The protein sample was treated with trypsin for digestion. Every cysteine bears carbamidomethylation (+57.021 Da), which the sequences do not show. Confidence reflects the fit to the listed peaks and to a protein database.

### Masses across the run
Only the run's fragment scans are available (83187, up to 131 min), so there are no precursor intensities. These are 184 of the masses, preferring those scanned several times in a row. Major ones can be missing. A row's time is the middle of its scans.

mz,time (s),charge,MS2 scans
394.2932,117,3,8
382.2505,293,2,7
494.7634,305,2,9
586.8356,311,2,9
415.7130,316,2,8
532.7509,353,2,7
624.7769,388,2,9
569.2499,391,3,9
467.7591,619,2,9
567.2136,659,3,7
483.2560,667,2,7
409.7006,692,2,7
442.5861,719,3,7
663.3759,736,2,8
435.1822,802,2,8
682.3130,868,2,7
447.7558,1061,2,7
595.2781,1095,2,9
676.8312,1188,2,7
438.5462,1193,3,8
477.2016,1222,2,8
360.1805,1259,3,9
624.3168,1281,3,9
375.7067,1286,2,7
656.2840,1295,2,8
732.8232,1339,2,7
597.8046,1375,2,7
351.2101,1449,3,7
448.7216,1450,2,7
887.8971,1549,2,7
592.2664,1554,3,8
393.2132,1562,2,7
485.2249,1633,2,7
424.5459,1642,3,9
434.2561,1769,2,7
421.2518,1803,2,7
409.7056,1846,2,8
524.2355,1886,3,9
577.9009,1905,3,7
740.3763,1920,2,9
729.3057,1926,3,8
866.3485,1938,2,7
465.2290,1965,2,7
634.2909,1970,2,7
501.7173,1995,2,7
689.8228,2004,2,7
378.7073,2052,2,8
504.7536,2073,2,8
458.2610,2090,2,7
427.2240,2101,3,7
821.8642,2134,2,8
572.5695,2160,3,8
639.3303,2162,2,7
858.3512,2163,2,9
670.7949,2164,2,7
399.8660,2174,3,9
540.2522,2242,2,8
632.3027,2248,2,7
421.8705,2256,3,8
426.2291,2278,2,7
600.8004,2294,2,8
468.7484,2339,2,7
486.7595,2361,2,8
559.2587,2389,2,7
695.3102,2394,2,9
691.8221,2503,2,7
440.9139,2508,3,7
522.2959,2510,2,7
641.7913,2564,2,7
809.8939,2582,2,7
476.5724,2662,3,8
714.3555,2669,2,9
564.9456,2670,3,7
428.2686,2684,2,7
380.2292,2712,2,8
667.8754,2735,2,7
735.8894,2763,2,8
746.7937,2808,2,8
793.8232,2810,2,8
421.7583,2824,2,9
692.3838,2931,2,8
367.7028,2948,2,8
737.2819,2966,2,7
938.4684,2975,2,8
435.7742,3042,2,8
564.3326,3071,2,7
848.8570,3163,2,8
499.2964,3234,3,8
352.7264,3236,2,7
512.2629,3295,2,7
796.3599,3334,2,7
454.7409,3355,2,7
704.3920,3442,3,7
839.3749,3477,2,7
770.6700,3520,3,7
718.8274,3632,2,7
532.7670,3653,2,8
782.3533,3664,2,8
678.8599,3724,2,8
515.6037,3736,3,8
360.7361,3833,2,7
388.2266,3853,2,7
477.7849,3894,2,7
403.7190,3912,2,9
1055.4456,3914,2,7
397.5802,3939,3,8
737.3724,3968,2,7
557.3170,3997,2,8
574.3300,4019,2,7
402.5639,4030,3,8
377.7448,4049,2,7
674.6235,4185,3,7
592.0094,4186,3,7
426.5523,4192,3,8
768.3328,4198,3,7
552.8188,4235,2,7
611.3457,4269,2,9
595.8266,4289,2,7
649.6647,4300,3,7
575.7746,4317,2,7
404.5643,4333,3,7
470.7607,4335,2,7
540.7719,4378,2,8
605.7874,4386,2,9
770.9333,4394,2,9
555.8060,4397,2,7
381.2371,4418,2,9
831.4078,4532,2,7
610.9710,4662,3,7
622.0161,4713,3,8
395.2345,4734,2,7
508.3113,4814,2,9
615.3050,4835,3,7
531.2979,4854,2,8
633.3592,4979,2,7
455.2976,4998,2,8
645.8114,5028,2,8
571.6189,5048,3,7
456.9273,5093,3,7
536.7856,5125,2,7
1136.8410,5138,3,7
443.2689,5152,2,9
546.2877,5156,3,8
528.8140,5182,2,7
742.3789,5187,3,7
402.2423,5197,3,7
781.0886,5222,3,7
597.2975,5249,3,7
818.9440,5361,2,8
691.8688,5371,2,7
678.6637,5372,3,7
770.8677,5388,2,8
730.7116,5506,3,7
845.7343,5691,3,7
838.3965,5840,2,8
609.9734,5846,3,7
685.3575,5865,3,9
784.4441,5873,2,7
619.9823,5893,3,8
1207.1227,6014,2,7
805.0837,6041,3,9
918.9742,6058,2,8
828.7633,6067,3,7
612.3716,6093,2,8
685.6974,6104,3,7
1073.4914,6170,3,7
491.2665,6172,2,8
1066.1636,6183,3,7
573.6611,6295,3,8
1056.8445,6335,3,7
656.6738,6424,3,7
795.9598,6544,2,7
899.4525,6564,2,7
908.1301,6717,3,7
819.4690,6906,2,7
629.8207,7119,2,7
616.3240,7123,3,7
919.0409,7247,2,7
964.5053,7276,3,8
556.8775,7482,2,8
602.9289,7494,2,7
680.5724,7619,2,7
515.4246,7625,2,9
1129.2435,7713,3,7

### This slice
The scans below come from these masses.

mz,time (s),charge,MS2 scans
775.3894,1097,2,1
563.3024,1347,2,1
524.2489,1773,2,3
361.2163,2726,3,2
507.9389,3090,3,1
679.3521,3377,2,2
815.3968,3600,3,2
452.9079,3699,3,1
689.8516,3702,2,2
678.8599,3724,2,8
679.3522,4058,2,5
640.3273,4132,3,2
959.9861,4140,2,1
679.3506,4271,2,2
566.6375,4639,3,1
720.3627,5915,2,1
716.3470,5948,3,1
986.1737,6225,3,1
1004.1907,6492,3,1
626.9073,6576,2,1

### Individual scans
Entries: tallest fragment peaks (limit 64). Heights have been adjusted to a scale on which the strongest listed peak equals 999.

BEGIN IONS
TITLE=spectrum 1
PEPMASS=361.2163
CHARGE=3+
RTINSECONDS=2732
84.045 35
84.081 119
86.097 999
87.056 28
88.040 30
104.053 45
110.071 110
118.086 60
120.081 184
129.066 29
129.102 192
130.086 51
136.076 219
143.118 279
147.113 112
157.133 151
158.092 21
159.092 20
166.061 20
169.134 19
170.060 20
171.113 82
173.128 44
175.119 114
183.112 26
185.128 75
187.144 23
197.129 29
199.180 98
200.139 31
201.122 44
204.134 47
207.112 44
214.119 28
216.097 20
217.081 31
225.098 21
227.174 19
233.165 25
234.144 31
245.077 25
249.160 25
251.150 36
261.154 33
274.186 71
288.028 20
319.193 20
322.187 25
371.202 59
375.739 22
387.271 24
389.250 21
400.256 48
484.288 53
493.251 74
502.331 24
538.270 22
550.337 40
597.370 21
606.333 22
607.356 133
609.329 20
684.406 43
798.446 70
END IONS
Proposed sequence: LAVNSIIHSK
Certainty: very high, 99%
Assigned peaks:
84.081 → K-NH3 immonium
86.097 → L/I immonium
87.056 → N immonium
110.071 → H immonium
129.102 → y1-H2O
130.086 → y1-NH3
147.113 → y1
157.133 → a2
185.128 → b2
234.144 → y2
371.202 → y3
484.288 → y4
597.370 → y5
684.406 → y6
798.446 → y7

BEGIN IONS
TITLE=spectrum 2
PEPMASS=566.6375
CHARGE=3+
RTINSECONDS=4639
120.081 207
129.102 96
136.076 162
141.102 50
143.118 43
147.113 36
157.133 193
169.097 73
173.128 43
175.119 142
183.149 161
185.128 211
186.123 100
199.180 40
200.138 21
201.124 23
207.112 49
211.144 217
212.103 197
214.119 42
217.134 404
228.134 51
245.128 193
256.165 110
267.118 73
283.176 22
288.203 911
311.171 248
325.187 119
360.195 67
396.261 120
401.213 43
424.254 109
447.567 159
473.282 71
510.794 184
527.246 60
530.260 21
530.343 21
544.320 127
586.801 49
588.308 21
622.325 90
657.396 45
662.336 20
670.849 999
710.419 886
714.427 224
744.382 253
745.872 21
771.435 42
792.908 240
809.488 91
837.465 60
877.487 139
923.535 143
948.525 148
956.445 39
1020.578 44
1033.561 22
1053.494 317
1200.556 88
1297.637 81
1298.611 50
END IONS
Proposed sequence: IPFPALAERDNADIR
Certainty: very high, 99%
Assigned peaks:
120.081 → F immonium
141.102 → int(PA-CO)
169.097 → int(PA)
175.119 → y1
183.149 → a2
211.144 → b2
217.134 → int(PF-CO)
245.128 → int(PF)
288.203 → y2
447.567 → y12+++
530.260 → y9++
586.801 → y10++
588.308 → y5
622.325 → y11++
662.336 → y12-NH3++
670.849 → y12++
710.419 → b7
744.382 → y13++
792.908 → y14++
Probable co-eluting peptide: ALAYGLAIGGAR, charge 2, m/z 566.83; its peaks: b2 185.128, b3 256.165, y4 360.195, y5 473.282, y6 544.320, y8 714.427, y9 877.487, y10 948.525

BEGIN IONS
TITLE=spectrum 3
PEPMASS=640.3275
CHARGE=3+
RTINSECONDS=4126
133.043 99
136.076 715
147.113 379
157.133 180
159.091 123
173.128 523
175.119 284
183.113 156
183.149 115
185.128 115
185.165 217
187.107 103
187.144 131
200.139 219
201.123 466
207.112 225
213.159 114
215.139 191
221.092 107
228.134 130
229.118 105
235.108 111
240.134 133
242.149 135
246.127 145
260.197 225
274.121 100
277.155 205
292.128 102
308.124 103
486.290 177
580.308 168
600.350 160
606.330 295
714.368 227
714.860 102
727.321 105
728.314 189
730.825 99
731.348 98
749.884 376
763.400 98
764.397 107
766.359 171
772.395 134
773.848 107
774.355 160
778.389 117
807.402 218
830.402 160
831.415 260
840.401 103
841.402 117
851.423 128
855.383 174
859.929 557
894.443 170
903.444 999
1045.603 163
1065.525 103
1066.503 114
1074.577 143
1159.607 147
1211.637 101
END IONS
Proposed sequence: ISGYATDHGFDRIPELK
Certainty: very high, 99%
Assigned peaks:
136.076 → Y immonium
147.113 → y1
173.128 → a2
183.113 → b2-H2O
201.123 → b2
207.112 → int(YA-CO)
221.092 → int(GY)
235.108 → int(YA)
240.134 → b3-H2O
260.197 → y2
292.128 → int(GYA)
308.124 → int(SGY)
486.290 → y4
606.330 → y10++
714.368 → y12++
749.884 → y13++
830.402 → b15++
831.415 → y14++
851.423 → y15-NH3++
859.929 → y15++
894.443 → y16-H2O++
903.444 → y16++
1211.637 → y10

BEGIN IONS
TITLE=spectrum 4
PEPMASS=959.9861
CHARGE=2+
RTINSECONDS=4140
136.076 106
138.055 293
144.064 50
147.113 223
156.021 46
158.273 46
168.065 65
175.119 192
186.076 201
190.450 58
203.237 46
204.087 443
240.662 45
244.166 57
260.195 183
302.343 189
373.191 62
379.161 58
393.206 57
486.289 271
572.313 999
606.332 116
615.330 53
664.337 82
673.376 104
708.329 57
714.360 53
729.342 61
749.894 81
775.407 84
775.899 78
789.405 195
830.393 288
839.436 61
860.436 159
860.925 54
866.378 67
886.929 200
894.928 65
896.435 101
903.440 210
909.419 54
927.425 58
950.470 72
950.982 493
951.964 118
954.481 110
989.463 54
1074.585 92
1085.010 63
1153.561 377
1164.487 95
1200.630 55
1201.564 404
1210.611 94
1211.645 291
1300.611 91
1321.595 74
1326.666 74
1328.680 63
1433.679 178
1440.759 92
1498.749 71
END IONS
Same neutral mass as scan 3, in a different charge state and at about the same time. The peaks in common include that scan's y1, y2, y4, y10, y10++, y12++, y13++ and y16++.
Proposed sequence: ISGYATDHGFDRIPELK
Certainty: very high, 99%
Assigned peaks:
136.076 → Y immonium
147.113 → y1
260.195 → y2
379.161 → int(SGYA)
486.289 → y4
606.332 → y10++
708.329 → b7
714.360 → y12++
749.894 → y13++
830.393 → b15++
886.929 → b16++
894.928 → y16-NH3++
903.440 → y16++
950.982 → precursor-H2O++
1074.585 → y9
1164.487 → b11
1211.645 → y10
1326.666 → y11
1433.679 → b13
1498.749 → y13

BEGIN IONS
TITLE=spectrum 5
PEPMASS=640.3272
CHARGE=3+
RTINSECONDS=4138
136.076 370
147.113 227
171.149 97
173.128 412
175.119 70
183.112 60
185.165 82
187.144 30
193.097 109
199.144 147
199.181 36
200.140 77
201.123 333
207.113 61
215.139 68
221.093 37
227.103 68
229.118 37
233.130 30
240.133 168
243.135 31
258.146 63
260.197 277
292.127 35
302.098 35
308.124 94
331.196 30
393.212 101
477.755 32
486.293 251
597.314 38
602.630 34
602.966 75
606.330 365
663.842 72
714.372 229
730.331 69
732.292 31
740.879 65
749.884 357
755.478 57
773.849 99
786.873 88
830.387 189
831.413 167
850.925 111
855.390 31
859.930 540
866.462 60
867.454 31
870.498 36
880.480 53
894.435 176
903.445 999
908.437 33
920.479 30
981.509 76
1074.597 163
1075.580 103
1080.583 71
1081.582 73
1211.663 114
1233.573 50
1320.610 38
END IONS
Same precursor as scan 3 and at about the same time. Recurring here: that scan's y4, y10, y10++, y12++, y13++, y14++, y15++ and y16++.
Proposed sequence: ISGYATDHGFDRIPELK
Certainty: very high, 99%
Assigned peaks:
136.076 → Y immonium
147.113 → y1
173.128 → a2
183.112 → b2-H2O
193.097 → int(GY-CO)
201.123 → b2
215.139 → int(EL-CO)
221.093 → int(GY)
227.103 → int(PE)
240.133 → b3-H2O
243.135 → int(EL)
258.146 → b3
260.197 → y2
292.127 → int(GYA)
308.124 → int(SGY)
486.293 → y4
602.630 → y16+++
606.330 → y10++
663.842 → y11++
714.372 → y12++
740.879 → y13-H2O++
749.884 → y13++
755.478 → y6
830.387 → b15++
831.413 → y14++
850.925 → y15-H2O++
859.930 → y15++
870.498 → y7
894.435 → y16-H2O++
903.445 → y16++
1074.597 → y9
1211.663 → y10
1320.610 → b12

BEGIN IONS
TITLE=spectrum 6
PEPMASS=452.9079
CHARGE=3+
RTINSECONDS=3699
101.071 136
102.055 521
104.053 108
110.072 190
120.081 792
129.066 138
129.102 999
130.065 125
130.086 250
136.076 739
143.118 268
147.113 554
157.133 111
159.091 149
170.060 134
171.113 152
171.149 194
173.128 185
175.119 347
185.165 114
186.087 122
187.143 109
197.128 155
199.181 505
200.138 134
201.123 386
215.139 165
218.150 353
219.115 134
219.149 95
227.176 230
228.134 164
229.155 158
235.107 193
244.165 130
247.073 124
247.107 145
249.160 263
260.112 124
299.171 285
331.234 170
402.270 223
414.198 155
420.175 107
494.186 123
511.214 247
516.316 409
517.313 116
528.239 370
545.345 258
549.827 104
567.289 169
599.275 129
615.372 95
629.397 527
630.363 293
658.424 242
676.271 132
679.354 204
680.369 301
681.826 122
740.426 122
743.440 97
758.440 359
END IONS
Proposed sequence: LGENNAELNALAK
Certainty: very high, 99%
Assigned peaks:
102.055 → E immonium
129.102 → y1-H2O
130.086 → y1-NH3
143.118 → a2
147.113 → y1
171.113 → b2
200.138 → y2-H2O
201.123 → y2-NH3
218.150 → y2
299.171 → int(LNA)
331.234 → y3
402.270 → y4
414.198 → b4
511.214 → b5-NH3
516.316 → y5
528.239 → b5
599.275 → b6
629.397 → y6
740.426 → y7-H2O
758.440 → y7

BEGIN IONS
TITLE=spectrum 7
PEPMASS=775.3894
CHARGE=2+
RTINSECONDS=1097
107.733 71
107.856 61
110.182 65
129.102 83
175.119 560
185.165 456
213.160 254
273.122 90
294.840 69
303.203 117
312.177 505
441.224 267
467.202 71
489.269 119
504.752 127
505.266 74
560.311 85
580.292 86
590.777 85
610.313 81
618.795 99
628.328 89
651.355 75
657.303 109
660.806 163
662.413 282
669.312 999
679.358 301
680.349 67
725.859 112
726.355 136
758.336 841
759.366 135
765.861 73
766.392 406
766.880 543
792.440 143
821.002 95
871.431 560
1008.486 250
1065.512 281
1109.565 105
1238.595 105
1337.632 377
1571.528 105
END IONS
Proposed sequence: VITGNGHITTDEHR
Certainty: very high, 99%
Assigned peaks:
175.119 → y1
185.165 → a2
213.160 → b2
273.122 → int(TGN)
312.177 → y2
441.224 → y3
504.752 → y8++
618.795 → y11++
657.303 → y5
660.806 → y12-NH3++
669.312 → y12++
679.358 → b7
725.859 → y13++
726.355 → y13++ isotope
758.336 → y6
766.392 → precursor-H2O++
766.880 → precursor-NH3++
792.440 → b8
871.431 → y7
1008.486 → y8
1065.512 → y9
1109.565 → b11
1238.595 → b12
1337.632 → y12

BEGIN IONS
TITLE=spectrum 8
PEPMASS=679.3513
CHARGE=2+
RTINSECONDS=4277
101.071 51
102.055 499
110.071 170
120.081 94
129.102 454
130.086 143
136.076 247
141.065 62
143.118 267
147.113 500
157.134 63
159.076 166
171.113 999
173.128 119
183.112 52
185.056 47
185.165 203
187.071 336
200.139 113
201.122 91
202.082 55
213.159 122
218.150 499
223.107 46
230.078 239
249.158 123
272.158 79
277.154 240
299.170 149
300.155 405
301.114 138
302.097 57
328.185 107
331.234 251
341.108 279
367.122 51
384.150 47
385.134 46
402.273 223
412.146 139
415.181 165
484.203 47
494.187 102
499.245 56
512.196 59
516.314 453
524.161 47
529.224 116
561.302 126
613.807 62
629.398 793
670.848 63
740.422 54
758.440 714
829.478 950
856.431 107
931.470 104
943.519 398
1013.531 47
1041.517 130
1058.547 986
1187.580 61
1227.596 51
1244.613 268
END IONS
Relative to scan 6, the neutral mass is about 0.99 Da heavier. Shared peaks include that scan's b2, y1, y2, y3, y4, y5, y6 and y7. Moved by the same mass: that scan's b4 to 415.181, b5 to 529.224.
Proposed sequence: LGEN(+0.98)NAELNALAK
Certainty: very high, 99%
Assigned peaks:
102.055 → E immonium
129.102 → y1-H2O
130.086 → y1-NH3
143.118 → a2
147.113 → y1
159.076 → int(GE-CO)
171.113 → b2
187.071 → int(GE)
200.139 → y2-H2O
201.122 → y2-NH3
202.082 → int(N(+0.98)N-CO)
218.150 → y2
230.078 → int(N(+0.98)N)
272.158 → a3
299.170 → int(LNA)
300.155 → b3
301.114 → int(N(+0.98)NA)
302.097 → int(GEN(+0.98))
331.234 → y3
402.273 → y4
415.181 → b4
512.196 → b5-NH3
516.314 → y5
529.224 → b5
613.807 → y12-H2O++
629.398 → y6
740.422 → y7-H2O
758.440 → y7
829.478 → y8
943.519 → y9
1041.517 → y10-NH3
1058.547 → y10
1187.580 → y11
1244.613 → y12

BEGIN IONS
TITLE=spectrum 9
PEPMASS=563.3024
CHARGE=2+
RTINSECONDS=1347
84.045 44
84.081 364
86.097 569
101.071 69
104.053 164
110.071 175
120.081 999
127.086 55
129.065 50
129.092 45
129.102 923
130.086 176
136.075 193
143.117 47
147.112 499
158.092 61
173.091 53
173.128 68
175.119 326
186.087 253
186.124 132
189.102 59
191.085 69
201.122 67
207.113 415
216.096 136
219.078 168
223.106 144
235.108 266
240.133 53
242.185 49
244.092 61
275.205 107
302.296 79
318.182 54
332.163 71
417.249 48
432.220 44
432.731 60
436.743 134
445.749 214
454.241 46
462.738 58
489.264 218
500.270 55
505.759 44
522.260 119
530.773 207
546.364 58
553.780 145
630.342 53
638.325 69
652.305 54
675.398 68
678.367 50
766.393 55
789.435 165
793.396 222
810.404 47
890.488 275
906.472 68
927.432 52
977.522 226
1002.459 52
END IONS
Proposed sequence: FSTNESALKK with an M+1 precursor
Certainty: very high, 99%
Assigned peaks:
84.045 → E-H2O immonium
84.081 → K-NH3 immonium
86.097 → L/I immonium
120.081 → F immonium
129.102 → y1-H2O
130.086 → y1-NH3
147.112 → y1
207.113 → a2
216.096 → int(TN)
235.108 → b2
242.185 → int(LK)
244.092 → int(NE)
275.205 → y2
436.743 → y8-H2O++
445.749 → y8++
489.264 → y9++
546.364 → y5
675.398 → y6
789.435 → y7
890.488 → y8
977.522 → y9

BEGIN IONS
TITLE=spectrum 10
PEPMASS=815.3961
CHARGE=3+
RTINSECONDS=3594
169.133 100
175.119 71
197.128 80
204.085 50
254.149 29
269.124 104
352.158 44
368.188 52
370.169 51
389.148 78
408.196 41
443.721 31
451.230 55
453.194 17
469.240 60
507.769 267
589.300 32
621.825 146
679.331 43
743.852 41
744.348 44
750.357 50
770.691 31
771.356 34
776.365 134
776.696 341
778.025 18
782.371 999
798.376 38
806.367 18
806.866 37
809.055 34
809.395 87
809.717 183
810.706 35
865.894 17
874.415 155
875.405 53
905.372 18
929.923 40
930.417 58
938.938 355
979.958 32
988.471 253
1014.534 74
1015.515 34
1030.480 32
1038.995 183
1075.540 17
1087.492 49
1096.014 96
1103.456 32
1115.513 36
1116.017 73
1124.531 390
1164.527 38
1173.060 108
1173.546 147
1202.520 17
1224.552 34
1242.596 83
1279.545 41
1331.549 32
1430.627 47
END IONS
Proposed sequence: VPGNTVENFEDIDKAPEERER
Certainty: very high, 99%
Assigned peaks:
169.133 → a2
175.119 → y1
197.128 → b2
254.149 → b3
269.124 → int(PGN)
368.188 → b4
370.169 → int(PGNT)
408.196 → y6++
443.721 → y7++
451.230 → b5-H2O
469.240 → b5
507.769 → y8++
589.300 → y4
621.825 → y10++
679.331 → y11++
743.852 → y12++
744.348 → y12++ isotope
771.356 → b14-NH3++
782.371 → y20+++
798.376 → y6-NH3
806.866 → b15-NH3++
809.395 → precursor-H2O+++
809.717 → precursor-NH3+++
865.894 → y14-NH3++
874.415 → y14++
929.923 → y15-H2O++
930.417 → y15-NH3++
938.938 → y15++
979.958 → y16-NH3++
988.471 → y16++
1014.534 → y8
1030.480 → y17-NH3++
1038.995 → y17++
1087.492 → b10
1096.014 → y18++
1115.513 → y19-H2O++
1116.017 → y19-NH3++
1124.531 → y19++
1164.527 → y20-NH3++
1173.060 → y20++
1202.520 → b11
1430.627 → b13

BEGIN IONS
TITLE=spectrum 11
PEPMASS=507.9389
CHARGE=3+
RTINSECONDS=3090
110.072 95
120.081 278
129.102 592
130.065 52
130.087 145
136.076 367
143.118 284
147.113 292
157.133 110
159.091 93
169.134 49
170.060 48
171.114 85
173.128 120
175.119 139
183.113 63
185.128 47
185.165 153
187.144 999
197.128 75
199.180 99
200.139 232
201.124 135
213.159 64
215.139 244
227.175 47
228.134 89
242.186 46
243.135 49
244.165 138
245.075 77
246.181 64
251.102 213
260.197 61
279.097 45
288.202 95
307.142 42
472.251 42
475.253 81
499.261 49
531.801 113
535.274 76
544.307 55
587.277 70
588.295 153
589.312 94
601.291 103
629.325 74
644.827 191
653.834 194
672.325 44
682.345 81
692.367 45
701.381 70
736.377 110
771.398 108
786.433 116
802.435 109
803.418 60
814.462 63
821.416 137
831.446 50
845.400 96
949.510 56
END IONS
Proposed sequence: TIEDLKENGQFVK with an M+1 precursor
Certainty: very high, 99%
Assigned peaks:
120.081 → F immonium
129.102 → y1-H2O
130.087 → y1-NH3
147.113 → y1
187.144 → a2
197.128 → y3++
215.139 → b2
246.181 → y2
475.253 → y8++
531.801 → y9++
589.312 → y10++
644.827 → y11-H2O++
653.834 → y11++
692.367 → y6
821.416 → y7
949.510 → y8

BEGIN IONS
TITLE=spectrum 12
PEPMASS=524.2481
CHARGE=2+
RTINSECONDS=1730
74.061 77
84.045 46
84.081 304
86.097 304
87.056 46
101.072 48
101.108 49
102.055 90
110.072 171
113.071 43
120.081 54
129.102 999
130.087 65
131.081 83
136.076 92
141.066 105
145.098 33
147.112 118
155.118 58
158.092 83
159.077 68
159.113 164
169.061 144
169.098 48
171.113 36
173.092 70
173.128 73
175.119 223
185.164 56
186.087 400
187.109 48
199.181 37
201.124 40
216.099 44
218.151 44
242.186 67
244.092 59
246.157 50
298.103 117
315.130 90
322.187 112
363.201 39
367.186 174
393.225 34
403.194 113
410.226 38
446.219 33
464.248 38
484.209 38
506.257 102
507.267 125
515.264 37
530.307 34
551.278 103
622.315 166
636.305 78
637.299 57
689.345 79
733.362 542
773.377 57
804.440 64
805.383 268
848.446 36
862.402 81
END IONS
Proposed sequence: ANEPENFAR
Certainty: very high, 99%
Assigned peaks:
84.045 → E-H2O immonium
87.056 → N immonium
102.055 → E immonium
120.081 → F immonium
158.092 → a2
169.061 → b2-NH3
175.119 → y1
186.087 → b2
246.157 → y2
298.103 → b3-NH3
315.130 → b3
367.186 → y6++
393.225 → y3
507.267 → y4
636.305 → y5
733.362 → y6
862.402 → y7

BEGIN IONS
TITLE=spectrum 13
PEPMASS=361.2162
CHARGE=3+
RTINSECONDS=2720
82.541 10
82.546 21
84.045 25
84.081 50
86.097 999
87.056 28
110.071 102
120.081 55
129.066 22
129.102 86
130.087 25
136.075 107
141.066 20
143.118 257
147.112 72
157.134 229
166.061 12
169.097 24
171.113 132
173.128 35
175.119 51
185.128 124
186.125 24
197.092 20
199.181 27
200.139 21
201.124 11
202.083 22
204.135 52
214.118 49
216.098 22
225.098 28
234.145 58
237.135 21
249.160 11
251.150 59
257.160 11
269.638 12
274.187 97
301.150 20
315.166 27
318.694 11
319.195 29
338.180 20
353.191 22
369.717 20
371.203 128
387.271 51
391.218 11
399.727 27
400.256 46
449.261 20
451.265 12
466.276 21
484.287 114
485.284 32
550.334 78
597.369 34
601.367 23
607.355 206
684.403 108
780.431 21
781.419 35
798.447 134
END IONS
Same precursor as scan 1 and at about the same time. The peaks in common include that scan's b2, y1, y2, y3, y4, y5, y6 and y7.
Proposed sequence: LAVNSIIHSK
Certainty: very high, 99%
Assigned peaks:
84.081 → K-NH3 immonium
86.097 → L/I immonium
87.056 → N immonium
110.071 → H immonium
129.102 → y1-H2O
130.087 → y1-NH3
143.118 → int(AV-CO)
147.112 → y1
157.134 → a2
171.113 → int(AV)
173.128 → int(SI-CO)
185.128 → b2
186.125 → int(VN-CO)
201.124 → int(SI)
202.083 → int(NS)
214.118 → int(VN)
225.098 → int(HS)
234.145 → y2
251.150 → int(IH)
301.150 → int(VNS)
315.166 → int(NSI)
338.180 → int(IHS)
353.191 → y3-H2O
371.203 → y3
391.218 → y7-NH3++
399.727 → y7++
449.261 → y8++
451.265 → int(SIIH)
466.276 → y4-H2O
484.287 → y4
597.369 → y5
684.403 → y6
780.431 → y7-H2O
781.419 → y7-NH3
798.447 → y7

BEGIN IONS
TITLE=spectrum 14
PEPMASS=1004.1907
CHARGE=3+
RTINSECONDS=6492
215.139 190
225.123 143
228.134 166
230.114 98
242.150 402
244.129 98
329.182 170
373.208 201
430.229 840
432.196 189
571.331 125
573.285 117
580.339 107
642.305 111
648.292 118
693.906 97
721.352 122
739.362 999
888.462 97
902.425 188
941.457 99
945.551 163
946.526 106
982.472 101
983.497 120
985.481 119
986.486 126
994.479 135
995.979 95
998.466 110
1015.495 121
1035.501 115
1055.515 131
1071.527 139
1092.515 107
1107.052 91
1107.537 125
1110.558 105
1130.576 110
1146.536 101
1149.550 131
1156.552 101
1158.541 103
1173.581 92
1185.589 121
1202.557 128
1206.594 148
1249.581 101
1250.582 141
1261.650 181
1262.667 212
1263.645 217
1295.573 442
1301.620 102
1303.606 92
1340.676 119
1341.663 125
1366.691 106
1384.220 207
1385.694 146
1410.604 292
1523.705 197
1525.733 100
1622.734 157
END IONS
Proposed sequence: GIYKPVSTVLTQVVIDPYDEAFAEPEK with an M+2 precursor
Certainty: high, 90%
Assigned peaks:
329.182 → int(TQV)
373.208 → y3
571.331 → b11-H2O++
573.285 → y5
580.339 → b11++
648.292 → y11++
693.906 → b13++
902.425 → y8-H2O
945.551 → b9
1295.573 → y11
1410.604 → y12
1523.705 → y13
1622.734 → y14

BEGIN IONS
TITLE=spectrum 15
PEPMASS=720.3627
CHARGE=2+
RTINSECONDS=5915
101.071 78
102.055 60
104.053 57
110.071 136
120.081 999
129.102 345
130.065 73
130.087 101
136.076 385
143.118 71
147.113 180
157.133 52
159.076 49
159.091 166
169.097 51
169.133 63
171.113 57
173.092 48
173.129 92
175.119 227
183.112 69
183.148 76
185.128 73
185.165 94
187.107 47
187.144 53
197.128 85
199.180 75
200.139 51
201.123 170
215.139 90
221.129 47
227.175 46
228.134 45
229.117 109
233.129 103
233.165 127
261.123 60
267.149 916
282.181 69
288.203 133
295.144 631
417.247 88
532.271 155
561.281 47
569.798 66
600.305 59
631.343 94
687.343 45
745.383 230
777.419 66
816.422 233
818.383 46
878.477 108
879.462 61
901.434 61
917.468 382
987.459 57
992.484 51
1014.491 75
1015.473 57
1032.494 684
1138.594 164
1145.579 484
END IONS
Proposed sequence: unassigned

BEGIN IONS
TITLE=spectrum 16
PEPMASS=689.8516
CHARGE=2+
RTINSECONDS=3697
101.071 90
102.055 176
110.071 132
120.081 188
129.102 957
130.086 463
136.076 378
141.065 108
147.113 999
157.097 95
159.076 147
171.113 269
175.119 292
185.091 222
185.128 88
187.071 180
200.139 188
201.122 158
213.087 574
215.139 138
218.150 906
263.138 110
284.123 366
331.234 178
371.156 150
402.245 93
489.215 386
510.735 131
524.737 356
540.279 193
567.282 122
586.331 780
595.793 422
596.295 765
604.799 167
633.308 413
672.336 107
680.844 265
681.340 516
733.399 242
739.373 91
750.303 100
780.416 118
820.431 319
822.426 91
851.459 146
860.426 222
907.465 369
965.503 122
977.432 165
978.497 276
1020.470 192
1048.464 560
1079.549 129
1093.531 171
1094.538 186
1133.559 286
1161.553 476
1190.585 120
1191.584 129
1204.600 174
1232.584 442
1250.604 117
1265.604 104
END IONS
Against scan 6, this peptide measures about 21.99 Da heavier. Recurring here: scan 6's b2, y1, y2 and y3. Shifted by that mass: that scan's y7 to 780.416.
Proposed sequence: LGENNAELNALAK and a sodium ion in place of a proton (+21.982 Da), position not fixed by the fragments
Certainty: high, 90%
Assigned peaks:
102.055 → E immonium
129.102 → y1-H2O
130.086 → y1-NH3
147.113 → y1
159.076 → int(GE-CO)
171.113 → b2
185.128 → int(AL)
187.071 → int(GE)
200.139 → y2-H2O
201.122 → y2-NH3
218.150 → y2
331.234 → y3
540.279 → y10++
595.793 → y11-H2O++
604.799 → y11++
633.308 → y12++
680.844 → precursor-H2O++
681.340 → precursor-NH3++
750.303 → b7
780.416 → y7
851.459 → y8
965.503 → y9
977.432 → b9
1020.470 → a10
1048.464 → b10
1079.549 → y10
1133.559 → a11
1161.553 → b11
1190.585 → y11-H2O
1191.584 → y11-H2O isotope
1204.600 → a12
1232.584 → b12
1265.604 → y12

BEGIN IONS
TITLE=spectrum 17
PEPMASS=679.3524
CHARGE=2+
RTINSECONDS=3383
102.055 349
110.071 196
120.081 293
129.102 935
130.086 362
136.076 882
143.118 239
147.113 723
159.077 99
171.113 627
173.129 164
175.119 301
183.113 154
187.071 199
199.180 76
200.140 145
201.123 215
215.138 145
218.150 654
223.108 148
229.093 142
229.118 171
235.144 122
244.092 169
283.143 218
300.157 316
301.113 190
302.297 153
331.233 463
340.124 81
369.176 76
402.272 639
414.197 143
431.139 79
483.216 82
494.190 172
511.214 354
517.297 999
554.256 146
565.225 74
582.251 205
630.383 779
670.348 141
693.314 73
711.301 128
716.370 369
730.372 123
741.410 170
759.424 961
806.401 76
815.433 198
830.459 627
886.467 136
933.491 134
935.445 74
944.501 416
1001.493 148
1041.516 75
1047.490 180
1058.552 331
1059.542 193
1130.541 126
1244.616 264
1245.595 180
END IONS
Same precursor as scan 8, but 15 min earlier. A modification may sit on another residue here, which would move the fragments between the two sites. Recurring here: that scan's b2, b3, y1, y2, y3, y4, y10 and y12.
Proposed sequence: LGENNAELN(+0.98)ALAK
Certainty: very high, 99%
Assigned peaks:
102.055 → E immonium
129.102 → y1-H2O
130.086 → y1-NH3
143.118 → a2
147.113 → y1
159.077 → int(GE-CO)
171.113 → b2
187.071 → int(GE)
200.140 → y2-H2O
201.123 → y2-NH3
218.150 → y2
229.093 → int(NN)
229.118 → int(LN(+0.98))
244.092 → int(EN)
300.157 → b3
301.113 → int(GEN)
331.233 → y3
402.272 → y4
414.197 → b4
511.214 → b5-NH3
517.297 → y5
582.251 → b6-NH3
630.383 → y6
670.348 → precursor-H2O++
711.301 → b7-NH3
741.410 → y7-H2O
759.424 → y7
830.459 → y8
944.501 → y9
1041.516 → y10-NH3
1058.552 → y10
1244.616 → y12

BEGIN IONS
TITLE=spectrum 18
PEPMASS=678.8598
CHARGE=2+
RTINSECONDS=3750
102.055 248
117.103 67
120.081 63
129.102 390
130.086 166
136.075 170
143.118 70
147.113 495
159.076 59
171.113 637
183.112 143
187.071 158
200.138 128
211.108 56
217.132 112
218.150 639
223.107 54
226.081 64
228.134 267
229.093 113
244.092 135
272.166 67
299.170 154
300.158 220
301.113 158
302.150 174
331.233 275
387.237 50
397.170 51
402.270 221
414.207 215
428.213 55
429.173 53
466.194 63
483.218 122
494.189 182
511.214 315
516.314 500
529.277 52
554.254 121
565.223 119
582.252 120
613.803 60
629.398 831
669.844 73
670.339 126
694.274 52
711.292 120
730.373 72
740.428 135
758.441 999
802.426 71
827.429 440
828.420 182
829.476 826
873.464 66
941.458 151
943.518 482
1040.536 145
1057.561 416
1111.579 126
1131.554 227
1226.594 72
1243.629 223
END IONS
The same neutral mass as scan 6, at another charge. The peaks in common include scan 6's b2, y1, y2, y3, y4, y5, y6 and y7.
Proposed sequence: LGENNAELNALAK
Certainty: very high, 99%
Assigned peaks:
102.055 → E immonium
129.102 → y1-H2O
130.086 → y1-NH3
143.118 → a2
147.113 → y1
159.076 → int(GE-CO)
171.113 → b2
187.071 → int(GE)
200.138 → y2-H2O
218.150 → y2
226.081 → int(EN-H2O)
228.134 → int(LN)
229.093 → int(NN)
244.092 → int(EN)
299.170 → int(LNA)
300.158 → b3
301.113 → int(GEN)
331.233 → y3
397.170 → b4-NH3
402.270 → y4
428.213 → int(NAEL)
429.173 → int(ENNA)
511.214 → b5-NH3
516.314 → y5
582.252 → b6-NH3
613.803 → y12-NH3++
629.398 → y6
670.339 → precursor-NH3++
711.292 → b7-NH3
740.428 → y7-H2O
758.441 → y7
829.476 → y8
943.518 → y9
1040.536 → y10-NH3
1057.561 → y10
1226.594 → y12-NH3
1243.629 → y12

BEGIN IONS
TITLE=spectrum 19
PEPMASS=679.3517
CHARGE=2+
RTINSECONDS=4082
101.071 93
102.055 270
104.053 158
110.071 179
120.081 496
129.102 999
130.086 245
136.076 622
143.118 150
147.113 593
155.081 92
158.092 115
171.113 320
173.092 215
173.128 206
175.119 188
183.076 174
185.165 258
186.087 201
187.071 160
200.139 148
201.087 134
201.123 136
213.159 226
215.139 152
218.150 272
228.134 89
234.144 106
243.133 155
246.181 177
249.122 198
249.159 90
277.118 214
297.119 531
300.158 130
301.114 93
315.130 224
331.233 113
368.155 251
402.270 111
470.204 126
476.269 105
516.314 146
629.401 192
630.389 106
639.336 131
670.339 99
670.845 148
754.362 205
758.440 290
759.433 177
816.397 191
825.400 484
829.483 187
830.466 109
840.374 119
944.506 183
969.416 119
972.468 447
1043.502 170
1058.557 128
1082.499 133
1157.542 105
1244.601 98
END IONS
The same precursor as scan 8, but 3 min earlier. A modification may sit on another residue here, which would move the fragments between the two sites. Shared peaks include scan 8's y3, y4, y5, y6, y7, y8, y10 and y12.
Proposed sequence: LGENN(+0.98)AELNALAK
Certainty: high, 95%
Assigned peaks:
102.055 → E immonium
129.102 → y1-H2O
130.086 → y1-NH3
143.118 → a2
147.113 → y1
171.113 → b2
200.139 → y2-H2O
201.123 → y2-NH3
218.150 → y2
300.158 → b3
301.114 → int(GEN)
331.233 → y3
402.270 → y4
516.314 → y5
629.401 → y6
670.339 → precursor-H2O++
670.845 → precursor-NH3++
758.440 → y7
829.483 → y8
944.506 → y9
1058.557 → y10
1244.601 → y12

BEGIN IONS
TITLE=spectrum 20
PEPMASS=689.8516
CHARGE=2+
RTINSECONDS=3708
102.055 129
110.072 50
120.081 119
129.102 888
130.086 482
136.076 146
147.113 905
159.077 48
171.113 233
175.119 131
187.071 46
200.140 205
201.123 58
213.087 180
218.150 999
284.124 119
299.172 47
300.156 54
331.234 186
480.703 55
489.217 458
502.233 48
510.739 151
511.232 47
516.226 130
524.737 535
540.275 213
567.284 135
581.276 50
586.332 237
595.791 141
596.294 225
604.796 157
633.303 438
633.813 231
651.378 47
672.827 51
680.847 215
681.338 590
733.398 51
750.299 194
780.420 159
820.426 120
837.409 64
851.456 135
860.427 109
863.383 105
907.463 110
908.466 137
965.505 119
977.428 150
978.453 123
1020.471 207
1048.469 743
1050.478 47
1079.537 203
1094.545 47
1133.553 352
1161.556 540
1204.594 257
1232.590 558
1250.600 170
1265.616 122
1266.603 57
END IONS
The same precursor as scan 16 and at about the same time. Shared peaks include that scan's y7, y8, y9, y10, y10++, y11++, y12 and y12++.
Proposed sequence: LGENNAELNALAK and a sodium ion in place of a proton (+21.982 Da), position not fixed by the fragments
Certainty: high, 90%
Assigned peaks:
102.055 → E immonium
129.102 → y1-H2O
130.086 → y1-NH3
147.113 → y1
159.077 → int(GE-CO)
171.113 → b2
187.071 → int(GE)
200.140 → y2-H2O
201.123 → y2-NH3
218.150 → y2
299.172 → int(LNA)
300.156 → b3
331.234 → y3
540.275 → y10++
581.276 → b6-H2O
595.791 → y11-H2O++
596.294 → y11-NH3++
604.796 → y11++
633.303 → y12++
680.847 → precursor-H2O++
681.338 → precursor-NH3++
750.299 → b7
780.420 → y7
851.456 → y8
863.383 → b8
965.505 → y9
977.428 → b9
1020.471 → a10
1048.469 → b10
1079.537 → y10
1133.553 → a11
1161.556 → b11
1204.594 → a12
1232.590 → b12
1265.616 → y12

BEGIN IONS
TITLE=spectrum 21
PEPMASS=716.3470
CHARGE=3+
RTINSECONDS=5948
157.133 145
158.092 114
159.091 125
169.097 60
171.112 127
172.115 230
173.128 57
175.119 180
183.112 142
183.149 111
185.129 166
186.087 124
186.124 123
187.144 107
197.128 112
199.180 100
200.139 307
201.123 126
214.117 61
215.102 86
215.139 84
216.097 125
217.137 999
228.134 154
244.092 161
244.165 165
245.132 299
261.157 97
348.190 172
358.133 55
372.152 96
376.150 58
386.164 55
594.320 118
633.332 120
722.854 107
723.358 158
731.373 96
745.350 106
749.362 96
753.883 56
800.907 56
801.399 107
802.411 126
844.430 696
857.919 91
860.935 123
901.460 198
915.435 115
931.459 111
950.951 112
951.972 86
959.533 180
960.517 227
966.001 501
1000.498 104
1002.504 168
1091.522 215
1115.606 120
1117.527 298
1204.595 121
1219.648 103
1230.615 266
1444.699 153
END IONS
Proposed sequence: MLADNGVDVIDAEAHFVSNK with an M+2 precursor
Certainty: very high, 98%
Assigned peaks:
217.137 → a2
245.132 → b2
261.157 → y2
348.190 → y3
358.133 → int(ADNG)
386.164 → int(DNGV)
594.320 → y5
722.854 → y13++
723.358 → y13++ isotope
731.373 → y6
800.907 → y15++
802.411 → y7
857.919 → y16++
915.435 → b9
931.459 → y8
950.951 → y18++
1002.504 → y9
1117.527 → y10
1230.615 → y11
1444.699 → y13

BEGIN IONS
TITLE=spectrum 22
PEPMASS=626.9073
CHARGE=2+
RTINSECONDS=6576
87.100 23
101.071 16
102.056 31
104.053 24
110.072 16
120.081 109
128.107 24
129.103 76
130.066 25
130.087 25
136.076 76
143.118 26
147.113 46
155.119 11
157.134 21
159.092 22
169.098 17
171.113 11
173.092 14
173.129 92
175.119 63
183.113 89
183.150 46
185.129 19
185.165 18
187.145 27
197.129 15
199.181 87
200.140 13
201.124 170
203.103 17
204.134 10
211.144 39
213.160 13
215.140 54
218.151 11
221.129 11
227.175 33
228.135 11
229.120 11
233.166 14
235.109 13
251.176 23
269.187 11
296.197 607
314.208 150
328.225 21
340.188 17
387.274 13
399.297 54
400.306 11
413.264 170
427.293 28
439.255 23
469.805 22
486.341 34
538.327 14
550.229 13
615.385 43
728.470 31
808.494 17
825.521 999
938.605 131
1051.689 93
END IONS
Proposed sequence: VTIIPLEVVLR with an M+1 precursor
Certainty: very high, 99%
Assigned peaks:
102.056 → E immonium
173.129 → a2
175.119 → y1
183.113 → b2-H2O
183.150 → int(IP-CO)
185.165 → int(VL-CO)
187.145 → int(TI-CO)
197.129 → int(TI-H2O)
199.181 → int(II-CO)
201.124 → b2
211.144 → int(IP)
213.160 → int(VL)
215.140 → int(TI)
227.175 → int(II)
229.120 → int(EV)
296.197 → b3-H2O
314.208 → b3
328.225 → int(TII)
340.188 → int(PLE)
387.274 → y3
399.297 → a4
413.264 → y7++
427.293 → b4
439.255 → int(PLEV)
469.805 → y8++
486.341 → y4
538.327 → int(PLEVV)
615.385 → y5
728.470 → y6
808.494 → y7-NH3
825.521 → y7
938.605 → y8
1051.689 → y9

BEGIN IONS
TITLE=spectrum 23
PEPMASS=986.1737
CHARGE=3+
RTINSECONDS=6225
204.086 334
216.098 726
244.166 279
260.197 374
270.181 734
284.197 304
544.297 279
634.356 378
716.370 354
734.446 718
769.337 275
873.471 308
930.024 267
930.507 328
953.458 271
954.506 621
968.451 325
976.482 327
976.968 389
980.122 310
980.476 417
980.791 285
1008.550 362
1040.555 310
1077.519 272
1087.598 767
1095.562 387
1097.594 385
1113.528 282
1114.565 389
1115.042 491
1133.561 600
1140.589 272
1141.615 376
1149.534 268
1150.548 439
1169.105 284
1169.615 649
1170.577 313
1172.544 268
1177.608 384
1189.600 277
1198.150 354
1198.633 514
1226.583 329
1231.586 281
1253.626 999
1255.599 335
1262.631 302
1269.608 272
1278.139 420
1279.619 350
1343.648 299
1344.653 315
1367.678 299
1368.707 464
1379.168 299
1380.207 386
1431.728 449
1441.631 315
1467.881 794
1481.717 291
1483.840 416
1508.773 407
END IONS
Proposed sequence: VVAMCDSNGYIYDPEGIKLDIVKDIK with an M+1 precursor
Certainty: high, 90%
Assigned peaks:
260.197 → y2
270.181 → b3
734.446 → y13++
873.471 → y15++
930.024 → y16++
1140.589 → y20++
1189.600 → y21-NH3++
1269.608 → y22-NH3++
1278.139 → y22++
1343.648 → y23++
1379.168 → y24++
1467.881 → y13

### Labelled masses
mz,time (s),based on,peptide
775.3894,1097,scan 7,VITGNGHITTDEHR
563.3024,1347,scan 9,FSTNESALKK with an M+1 precursor
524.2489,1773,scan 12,ANEPENFAR
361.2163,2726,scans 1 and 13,LAVNSIIHSK
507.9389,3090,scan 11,TIEDLKENGQFVK with an M+1 precursor
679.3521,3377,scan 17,LGENNAELN(+0.98)ALAK
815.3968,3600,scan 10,VPGNTVENFEDIDKAPEERER
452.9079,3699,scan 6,LGENNAELNALAK
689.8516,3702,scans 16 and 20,LGENNAELNALAK + a sodium ion in place of a proton (+21.982 Da) (site open)
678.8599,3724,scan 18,LGENNAELNALAK
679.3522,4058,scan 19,LGENN(+0.98)AELNALAK
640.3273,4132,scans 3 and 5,ISGYATDHGFDRIPELK
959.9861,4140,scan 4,ISGYATDHGFDRIPELK
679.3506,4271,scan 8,LGEN(+0.98)NAELNALAK
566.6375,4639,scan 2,IPFPALAERDNADIR
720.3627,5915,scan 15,not assigned
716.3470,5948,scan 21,MLADNGVDVIDAEAHFVSNK with an M+2 precursor
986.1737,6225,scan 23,VVAMCDSNGYIYDPEGIKLDIVKDIK with an M+1 precursor
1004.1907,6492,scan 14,GIYKPVSTVLTQVVIDPYDEAFAEPEK with an M+2 precursor
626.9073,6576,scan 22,VTIIPLEVVLR with an M+1 precursor